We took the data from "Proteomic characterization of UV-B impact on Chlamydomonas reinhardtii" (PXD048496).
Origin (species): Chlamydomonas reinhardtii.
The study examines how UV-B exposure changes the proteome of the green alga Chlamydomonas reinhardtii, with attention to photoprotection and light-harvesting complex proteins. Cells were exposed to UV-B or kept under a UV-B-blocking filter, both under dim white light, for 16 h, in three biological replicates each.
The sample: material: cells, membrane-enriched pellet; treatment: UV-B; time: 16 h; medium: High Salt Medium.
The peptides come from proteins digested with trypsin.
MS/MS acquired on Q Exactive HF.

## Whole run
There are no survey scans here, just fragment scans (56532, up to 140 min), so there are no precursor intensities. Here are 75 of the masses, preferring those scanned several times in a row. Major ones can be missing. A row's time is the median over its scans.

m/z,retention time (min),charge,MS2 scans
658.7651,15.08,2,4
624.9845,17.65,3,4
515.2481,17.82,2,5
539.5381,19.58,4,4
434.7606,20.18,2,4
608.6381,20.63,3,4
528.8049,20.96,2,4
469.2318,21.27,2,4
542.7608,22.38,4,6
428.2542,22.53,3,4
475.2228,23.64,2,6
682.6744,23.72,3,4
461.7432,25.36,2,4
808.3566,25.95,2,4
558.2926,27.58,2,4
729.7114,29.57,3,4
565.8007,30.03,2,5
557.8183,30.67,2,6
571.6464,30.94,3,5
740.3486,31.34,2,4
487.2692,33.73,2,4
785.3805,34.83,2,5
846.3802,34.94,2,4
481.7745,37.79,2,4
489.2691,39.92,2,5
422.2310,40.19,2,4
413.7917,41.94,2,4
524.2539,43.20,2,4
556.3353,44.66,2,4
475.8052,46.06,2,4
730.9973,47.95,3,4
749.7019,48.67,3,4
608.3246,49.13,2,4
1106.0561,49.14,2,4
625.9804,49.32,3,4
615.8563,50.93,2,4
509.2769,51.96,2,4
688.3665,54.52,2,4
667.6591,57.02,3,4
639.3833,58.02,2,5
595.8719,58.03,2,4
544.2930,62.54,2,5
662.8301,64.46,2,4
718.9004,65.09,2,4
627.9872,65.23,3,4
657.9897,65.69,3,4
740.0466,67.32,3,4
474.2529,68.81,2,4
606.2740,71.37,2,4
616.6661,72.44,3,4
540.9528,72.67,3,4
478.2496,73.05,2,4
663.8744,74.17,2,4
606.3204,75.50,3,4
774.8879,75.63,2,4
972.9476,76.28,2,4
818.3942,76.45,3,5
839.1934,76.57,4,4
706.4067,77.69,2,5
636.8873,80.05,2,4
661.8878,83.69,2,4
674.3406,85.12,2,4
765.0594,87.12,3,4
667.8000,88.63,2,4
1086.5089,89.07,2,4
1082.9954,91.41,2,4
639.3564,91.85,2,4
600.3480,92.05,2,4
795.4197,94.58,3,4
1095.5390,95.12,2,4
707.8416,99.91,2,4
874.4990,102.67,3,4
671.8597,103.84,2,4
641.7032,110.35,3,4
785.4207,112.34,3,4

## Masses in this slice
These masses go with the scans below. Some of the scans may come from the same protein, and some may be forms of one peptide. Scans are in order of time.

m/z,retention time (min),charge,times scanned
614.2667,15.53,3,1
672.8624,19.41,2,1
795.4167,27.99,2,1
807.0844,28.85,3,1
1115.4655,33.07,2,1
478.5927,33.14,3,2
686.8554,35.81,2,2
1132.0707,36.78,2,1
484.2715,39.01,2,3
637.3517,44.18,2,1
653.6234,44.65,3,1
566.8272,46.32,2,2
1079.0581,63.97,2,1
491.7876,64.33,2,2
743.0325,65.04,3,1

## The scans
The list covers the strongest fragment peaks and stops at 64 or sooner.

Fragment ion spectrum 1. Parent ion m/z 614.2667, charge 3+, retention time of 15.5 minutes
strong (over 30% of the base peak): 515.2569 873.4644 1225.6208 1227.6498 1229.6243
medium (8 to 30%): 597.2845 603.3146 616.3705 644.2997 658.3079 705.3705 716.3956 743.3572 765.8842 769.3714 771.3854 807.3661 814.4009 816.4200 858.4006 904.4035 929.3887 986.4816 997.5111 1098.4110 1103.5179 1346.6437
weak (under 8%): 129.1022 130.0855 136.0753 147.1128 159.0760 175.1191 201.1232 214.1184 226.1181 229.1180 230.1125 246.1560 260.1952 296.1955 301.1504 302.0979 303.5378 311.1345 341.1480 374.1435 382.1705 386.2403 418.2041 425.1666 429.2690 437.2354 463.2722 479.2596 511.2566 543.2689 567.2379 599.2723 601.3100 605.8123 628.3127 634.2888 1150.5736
Peptide candidates:
* GDVEMYC[Carbamidomethyl]KDVEPGEGR | probable, 90%
From: Golgi apparatus protein 1 (CHLRE_01g005050v5, A8JFZ2)
Fragment annotation: 515.2569: y5, 1098.4110: b9, 858.4006: y8, 986.4816: y9, 743.3572: y7, 644.2997: y6, 418.2041: y4, 175.1191: y1, 136.0753: Imm-Y, 341.1480: internal-PGEG

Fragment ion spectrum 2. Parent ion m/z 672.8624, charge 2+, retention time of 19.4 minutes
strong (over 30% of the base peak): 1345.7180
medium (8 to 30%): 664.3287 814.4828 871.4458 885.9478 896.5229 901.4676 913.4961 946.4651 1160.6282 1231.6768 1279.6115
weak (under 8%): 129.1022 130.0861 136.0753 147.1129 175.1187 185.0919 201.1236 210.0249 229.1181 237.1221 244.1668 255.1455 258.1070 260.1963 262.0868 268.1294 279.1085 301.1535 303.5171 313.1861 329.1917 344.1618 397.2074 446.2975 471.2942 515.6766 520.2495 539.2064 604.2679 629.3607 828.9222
Peptide candidates:
* SPTYAEHLSVIK | confident, 99%
From: Peroxisomal biogenesis factor 11 (CHLRE_06g263300v5, A0A2K3DMT5)
Fragment annotation: 1160.6282: y10, 896.5229: y8, 129.1022: y1-H2O, 520.2495: b5, 268.1294: b3-H2O, 147.1129: y1, 446.2975: y4, 136.0753: Imm-Y, 185.0919: b2, 260.1963: y2, 130.0861: y1-NH3

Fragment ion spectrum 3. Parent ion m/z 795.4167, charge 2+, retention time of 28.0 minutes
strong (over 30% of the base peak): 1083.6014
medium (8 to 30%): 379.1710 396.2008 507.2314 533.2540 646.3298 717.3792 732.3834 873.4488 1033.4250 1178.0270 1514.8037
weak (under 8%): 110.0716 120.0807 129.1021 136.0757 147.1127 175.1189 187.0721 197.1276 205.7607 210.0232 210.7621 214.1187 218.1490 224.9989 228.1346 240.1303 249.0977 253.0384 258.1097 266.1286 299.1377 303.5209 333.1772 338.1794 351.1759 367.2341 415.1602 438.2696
Peptide candidates:
* [Formyl]-AAAHQPVAVAIEADAK | likely, 70%
From: Uncharacterized protein (CHLRE_09g407700v5, A0A2K3DFE4), if the peptide is right
Fragment annotation: 1083.6014: y11, 507.2314: b5, 379.1710: b4, 873.4488: b9, 533.2540: y5, 717.3792: y7, 646.3298: y6, 438.2696: internal-PVAVA, 110.0716: Imm-H, 351.1759: a4, 367.2341: internal-PVAV, 333.1772: y3, 129.1021: y1-H2O, 218.1490: y2, 147.1127: y1, 258.1097: internal-ADA, 197.1276: internal-PV, 214.1187: a3, 187.0721: internal-AD

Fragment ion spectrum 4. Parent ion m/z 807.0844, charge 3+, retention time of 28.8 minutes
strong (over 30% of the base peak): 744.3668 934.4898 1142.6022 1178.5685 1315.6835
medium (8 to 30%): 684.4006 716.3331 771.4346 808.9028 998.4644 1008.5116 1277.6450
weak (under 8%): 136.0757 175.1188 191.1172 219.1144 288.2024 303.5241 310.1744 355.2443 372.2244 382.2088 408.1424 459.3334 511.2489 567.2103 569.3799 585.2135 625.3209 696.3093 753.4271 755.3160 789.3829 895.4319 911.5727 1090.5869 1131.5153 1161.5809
Peptide candidates:
* RVVTIDSYEDVPENDEVALKK | probable, 90%
From: Uncharacterized protein (CHLRE_09g407700v5, A0A2K3DFE4)
Fragment annotation: 1178.5685: b10, 1142.6022: y10, 934.4898: b8, 771.4346: b7, 684.4006: b6, 1277.6450: b11, 753.4271: b7-H2O, 569.3799: b5, 585.2135: internal-PENDE, 136.0757: Imm-Y, 408.1424: internal-YED, 459.3334: y4, 355.2443: b3

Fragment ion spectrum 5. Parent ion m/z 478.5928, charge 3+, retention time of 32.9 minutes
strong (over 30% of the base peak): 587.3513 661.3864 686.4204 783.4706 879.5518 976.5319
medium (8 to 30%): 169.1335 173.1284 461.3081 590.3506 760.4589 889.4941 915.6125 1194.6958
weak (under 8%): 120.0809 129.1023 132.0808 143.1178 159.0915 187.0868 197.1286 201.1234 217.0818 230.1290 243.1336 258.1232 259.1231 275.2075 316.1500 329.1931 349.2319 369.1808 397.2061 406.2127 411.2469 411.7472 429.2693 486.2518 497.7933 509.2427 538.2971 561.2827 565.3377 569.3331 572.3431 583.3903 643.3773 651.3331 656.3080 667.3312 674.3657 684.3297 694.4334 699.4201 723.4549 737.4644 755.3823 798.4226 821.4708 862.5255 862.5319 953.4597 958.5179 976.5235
Peptide candidates:
* AWTVSEVAESVKK | confident, 99%
From: Uncharacterized protein (CHLRE_06g294950v5, A0A2K3DQI2)
Fragment annotation: 976.5319: y9, 661.3864: y6, 760.4589: y7, 889.4941: y8, 590.3506: y5, 461.3081: y4, 230.1290: a2, 958.5179: y9-H2O, 129.1023: y1-H2O, 258.1232: b2, 643.3773: y6-H2O, 275.2075: y2, 656.3080: b6-H2O, 538.2971: y10 2+, 159.0915: Imm-W, 316.1500: internal-VSE, 572.3431: y5-H2O

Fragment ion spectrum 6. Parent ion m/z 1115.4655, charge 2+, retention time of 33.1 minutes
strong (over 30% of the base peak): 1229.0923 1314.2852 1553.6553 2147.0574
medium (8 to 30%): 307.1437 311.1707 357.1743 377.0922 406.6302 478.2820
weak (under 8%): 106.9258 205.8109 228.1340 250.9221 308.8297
Peptide candidates:
* VQEC[Carbamidomethyl]LEDNIDESGFSAEC[Carbamidomethyl]K | possible, 60%
From: Golgi apparatus protein 1 (CHLRE_01g005050v5, A8JFZ2), if the peptide is right
Fragment annotation: 307.1437: y2, 357.1743: b3, 228.1340: b2

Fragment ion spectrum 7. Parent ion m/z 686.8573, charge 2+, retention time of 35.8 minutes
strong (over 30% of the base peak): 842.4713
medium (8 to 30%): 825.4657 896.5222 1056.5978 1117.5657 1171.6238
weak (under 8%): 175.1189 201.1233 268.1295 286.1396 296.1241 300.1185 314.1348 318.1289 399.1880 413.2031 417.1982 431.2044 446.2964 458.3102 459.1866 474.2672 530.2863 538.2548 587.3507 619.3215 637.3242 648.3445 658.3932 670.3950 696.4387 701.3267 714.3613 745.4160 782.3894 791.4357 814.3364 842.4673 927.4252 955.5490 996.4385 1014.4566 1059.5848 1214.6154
Peptide candidates:
* [Formyl]-SPTYAEHLSVIK | probable, 85%
From: Peroxisomal biogenesis factor 11 (CHLRE_06g263300v5, A0A2K3DMT5)
Fragment annotation: 896.5222: y8, 1059.5848: y9, 1014.4566: b9, 996.4385: b9-H2O, 296.1241: b3-H2O, 814.3364: b7, 927.4252: b8, 459.1866: b4-H2O, 446.2964: y4, 696.4387: y6, 314.1348: b3, 286.1396: a3, 530.2863: y9 2+

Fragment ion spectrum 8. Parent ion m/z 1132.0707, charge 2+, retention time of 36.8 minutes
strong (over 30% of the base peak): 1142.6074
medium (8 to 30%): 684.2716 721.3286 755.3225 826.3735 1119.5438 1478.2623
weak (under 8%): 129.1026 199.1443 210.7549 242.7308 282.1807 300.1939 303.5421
Peptide candidates:
* VVTIDSYEDVPENDEVALKK | possible, 60%
From: Uncharacterized protein (CHLRE_09g407700v5, A0A2K3DFE4), if the peptide is right
Fragment annotation: 1142.6074: y10, 300.1939: b3, 282.1807: b3-H2O, 199.1443: b2, 129.1026: y1-H2O

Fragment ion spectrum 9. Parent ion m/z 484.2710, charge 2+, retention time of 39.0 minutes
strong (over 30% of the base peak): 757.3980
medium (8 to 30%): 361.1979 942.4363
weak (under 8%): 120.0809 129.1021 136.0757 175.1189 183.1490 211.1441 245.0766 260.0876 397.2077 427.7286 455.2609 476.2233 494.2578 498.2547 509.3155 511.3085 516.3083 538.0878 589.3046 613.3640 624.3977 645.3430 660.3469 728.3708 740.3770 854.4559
Peptide candidates:
* LPPAIDWR | confident, 99%
From: Uncharacterized protein (CHLRE_09g407700v5, A0A2K3DFE4)
Fragment annotation: 757.3980: y6, 361.1979: y2, 660.3469: y5, 427.7286: y7 2+, 740.3770: y6-NH3, 589.3046: y4, 183.1490: a2, 494.2578: internal-PPAID, 175.1189: y1, 854.4559: y7, 397.2077: internal-PAID, 211.1441: b2, 476.2233: y3

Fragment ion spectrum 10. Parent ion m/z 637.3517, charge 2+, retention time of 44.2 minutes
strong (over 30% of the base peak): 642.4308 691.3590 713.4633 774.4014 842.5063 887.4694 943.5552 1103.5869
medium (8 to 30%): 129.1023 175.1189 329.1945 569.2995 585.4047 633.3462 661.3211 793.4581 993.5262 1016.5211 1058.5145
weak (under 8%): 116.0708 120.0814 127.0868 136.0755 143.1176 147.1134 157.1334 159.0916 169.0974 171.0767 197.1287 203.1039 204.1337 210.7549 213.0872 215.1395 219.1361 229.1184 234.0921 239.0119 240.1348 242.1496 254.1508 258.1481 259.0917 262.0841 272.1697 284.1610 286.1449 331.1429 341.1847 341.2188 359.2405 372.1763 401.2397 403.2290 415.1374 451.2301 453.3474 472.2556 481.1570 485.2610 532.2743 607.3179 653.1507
Peptide candidates:
* AVC[Carbamidomethyl]TEAGLLALR | confident, 99%
From: AAA+ ATPase domain-containing protein (CHLRE_07g329700v5, A8IHB3)
Fragment annotation: 943.5552: y9, 1103.5869: y10, 713.4633: y7, 842.5063: y8, 642.4308: y6, 175.1189: y1, 585.4047: y5, 143.1176: a2, 359.2405: y3, 242.1496: internal-AGL, 331.1429: b3, 262.0841: internal-C[Carbamidomethyl]T, 234.0921: internal-C[Carbamidomethyl]T-CO

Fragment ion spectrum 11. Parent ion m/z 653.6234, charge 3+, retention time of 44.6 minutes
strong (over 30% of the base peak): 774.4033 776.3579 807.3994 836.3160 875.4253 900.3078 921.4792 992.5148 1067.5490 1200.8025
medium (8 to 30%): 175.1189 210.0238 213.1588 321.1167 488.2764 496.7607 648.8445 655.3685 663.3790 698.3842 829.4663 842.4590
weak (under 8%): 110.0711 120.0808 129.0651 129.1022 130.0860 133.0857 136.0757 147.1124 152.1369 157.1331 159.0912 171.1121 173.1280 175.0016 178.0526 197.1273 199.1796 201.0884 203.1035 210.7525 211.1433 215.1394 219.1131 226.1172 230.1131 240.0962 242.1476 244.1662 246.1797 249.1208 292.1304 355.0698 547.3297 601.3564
Peptide candidates:
* DIRFDEVLASSC[Carbamidomethyl]M[Oxidation]EDR | likely, 80%
From: Golgi apparatus protein 1 (CHLRE_01g005050v5, A8JFZ2), if the peptide is right
Fragment annotation: 875.4253: b7, 776.3579: b6, 900.3078: y7, 836.3160: y7-CH4SO, 175.1189: y1, 120.0808: Imm-F

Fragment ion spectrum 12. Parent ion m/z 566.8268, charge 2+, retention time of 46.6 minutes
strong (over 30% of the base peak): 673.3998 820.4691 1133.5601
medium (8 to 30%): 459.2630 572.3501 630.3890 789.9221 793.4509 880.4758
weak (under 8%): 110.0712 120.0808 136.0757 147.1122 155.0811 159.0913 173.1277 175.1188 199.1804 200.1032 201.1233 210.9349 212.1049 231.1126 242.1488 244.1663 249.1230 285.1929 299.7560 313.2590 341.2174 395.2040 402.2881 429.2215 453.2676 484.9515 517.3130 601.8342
Peptide candidates:
* AGAIFTIGAVGR | confident, 99%
From: Golgi apparatus protein 1 (CHLRE_01g005050v5, A8JFZ2)
Fragment annotation: 820.4691: y8, 673.3998: y7, 572.3501: y6, 459.2630: y5, 175.1188: y1, 200.1032: b3, 120.0808: Imm-F, 249.1230: internal-FT, 231.1126: internal-FT-H2O, 242.1488: internal-GAI, 341.2174: internal-IGAV

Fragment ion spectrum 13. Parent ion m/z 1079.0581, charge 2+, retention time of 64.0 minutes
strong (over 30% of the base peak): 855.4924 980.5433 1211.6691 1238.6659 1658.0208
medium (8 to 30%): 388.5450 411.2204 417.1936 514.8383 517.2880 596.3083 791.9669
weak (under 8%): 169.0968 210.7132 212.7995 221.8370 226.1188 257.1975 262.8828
Peptide candidates:
* APLESYADVGGLEPQIQEIK | probable, 90%
From: AAA+ ATPase domain-containing protein (CHLRE_07g329700v5, A8IHB3)
Fragment annotation: 1211.6691: y11, 855.4924: y7, 517.2880: y4, 411.2204: b4, 226.1188: internal-PQ, 169.0968: b2

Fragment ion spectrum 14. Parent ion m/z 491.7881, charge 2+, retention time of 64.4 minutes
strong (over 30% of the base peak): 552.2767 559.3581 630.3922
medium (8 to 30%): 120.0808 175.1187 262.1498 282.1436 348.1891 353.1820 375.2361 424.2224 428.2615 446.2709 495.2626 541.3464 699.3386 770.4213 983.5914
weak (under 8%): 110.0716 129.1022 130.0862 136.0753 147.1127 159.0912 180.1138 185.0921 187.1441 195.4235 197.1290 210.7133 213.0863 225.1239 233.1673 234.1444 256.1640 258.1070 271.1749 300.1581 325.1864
Peptide candidates:
* [Gln->pyro-Glu]-QIGAALASIR | confident, 99%
From: K Homology domain-containing protein (CHLRE_02g144500v5, A0A2K3E3U2)
Fragment annotation: 630.3922: y6, 559.3581: y5, 446.2709: y4, 353.1820: b4, 541.3464: y5-H2O, 282.1436: b3, 428.2615: y4-H2O, 375.2361: y3, 424.2224: b5, 175.1187: y1, 325.1864: a4, 225.1239: b2, 256.1640: internal-AAL, 271.1749: y2-NH3, 197.1290: a2

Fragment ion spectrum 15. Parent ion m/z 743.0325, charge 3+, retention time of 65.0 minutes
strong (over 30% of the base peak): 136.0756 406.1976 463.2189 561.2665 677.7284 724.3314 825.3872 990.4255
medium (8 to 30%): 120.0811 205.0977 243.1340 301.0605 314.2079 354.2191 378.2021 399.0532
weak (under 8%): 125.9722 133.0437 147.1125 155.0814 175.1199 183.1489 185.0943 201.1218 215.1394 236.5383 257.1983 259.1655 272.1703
Peptide candidates:
* FGPLM[Oxidation]NEGGAVISLTYNASNR | probable, 90%
From: Uncharacterized protein (CHLRE_06g294950v5, A0A2K3DQI2)
Fragment annotation: 990.4255: b10, 825.3872: y7, 136.0756: Imm-Y, 724.3314: y6, 561.2665: y5, 378.2021: internal-LTY, 120.0811: Imm-F, 205.0977: b2, 314.2079: internal-ISL, 201.1218: internal-IS, 175.1199: y1, 215.1394: internal-LT, 155.0814: internal-GP

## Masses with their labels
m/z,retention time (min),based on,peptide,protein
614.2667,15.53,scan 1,GDVEMYC[Carbamidomethyl]KDVEPGEGR,Golgi apparatus protein 1 (A8JFZ2)
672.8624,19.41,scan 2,SPTYAEHLSVIK,Peroxisomal biogenesis factor 11 (A0A2K3DMT5)
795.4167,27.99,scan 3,[Formyl]-AAAHQPVAVAIEADAK (uncertain),"Uncharacterized protein (A0A2K3DFE4), if the peptide is right"
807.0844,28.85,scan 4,RVVTIDSYEDVPENDEVALKK,Uncharacterized protein (A0A2K3DFE4)
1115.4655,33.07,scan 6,VQEC[Carbamidomethyl]LEDNIDESGFSAEC[Carbamidomethyl]K (uncertain),"Golgi apparatus protein 1 (A8JFZ2), if the peptide is right"
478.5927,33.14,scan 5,AWTVSEVAESVKK,Uncharacterized protein (A0A2K3DQI2)
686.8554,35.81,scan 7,[Formyl]-SPTYAEHLSVIK,Peroxisomal biogenesis factor 11 (A0A2K3DMT5)
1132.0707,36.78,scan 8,VVTIDSYEDVPENDEVALKK (uncertain),"Uncharacterized protein (A0A2K3DFE4), if the peptide is right"
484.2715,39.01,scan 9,LPPAIDWR,Uncharacterized protein (A0A2K3DFE4)
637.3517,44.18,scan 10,AVC[Carbamidomethyl]TEAGLLALR,AAA+ ATPase domain-containing protein (A8IHB3)
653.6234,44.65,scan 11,DIRFDEVLASSC[Carbamidomethyl]M[Oxidation]EDR (uncertain),"Golgi apparatus protein 1 (A8JFZ2), if the peptide is right"
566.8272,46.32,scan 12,AGAIFTIGAVGR,Golgi apparatus protein 1 (A8JFZ2)
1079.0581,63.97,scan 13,APLESYADVGGLEPQIQEIK,AAA+ ATPase domain-containing protein (A8IHB3)
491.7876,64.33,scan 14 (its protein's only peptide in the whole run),[Gln->pyro-Glu]-QIGAALASIR,K Homology domain-containing protein (A0A2K3E3U2) (rests on one peptide)
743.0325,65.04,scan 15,FGPLM[Oxidation]NEGGAVISLTYNASNR,Uncharacterized protein (A0A2K3DQI2)

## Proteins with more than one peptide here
- Scans 1 and 12: 2 peptides of Golgi apparatus protein 1 (CHLRE_01g005050v5, A8JFZ2). These scans cover residues 555-570 and 748-759 of its 870 residues. Scans 6 and 11 may belong here too.
- Scans 4 and 9: 2 peptides of Uncharacterized protein (CHLRE_09g407700v5, A0A2K3DFE4). These scans cover residues 134-141 and 238-258 of its 501 residues. Scans 3 and 8 may belong here too.
- Scans 5 and 15: 2 peptides of Uncharacterized protein (CHLRE_06g294950v5, A0A2K3DQI2). These scans cover residues 177-189 and 237-257 of its 374 residues.
- Scans 10 and 13: 2 peptides of AAA+ ATPase domain-containing protein (CHLRE_07g329700v5, A8IHB3). These scans cover residues 182-201 and 400-411 of its 443 residues.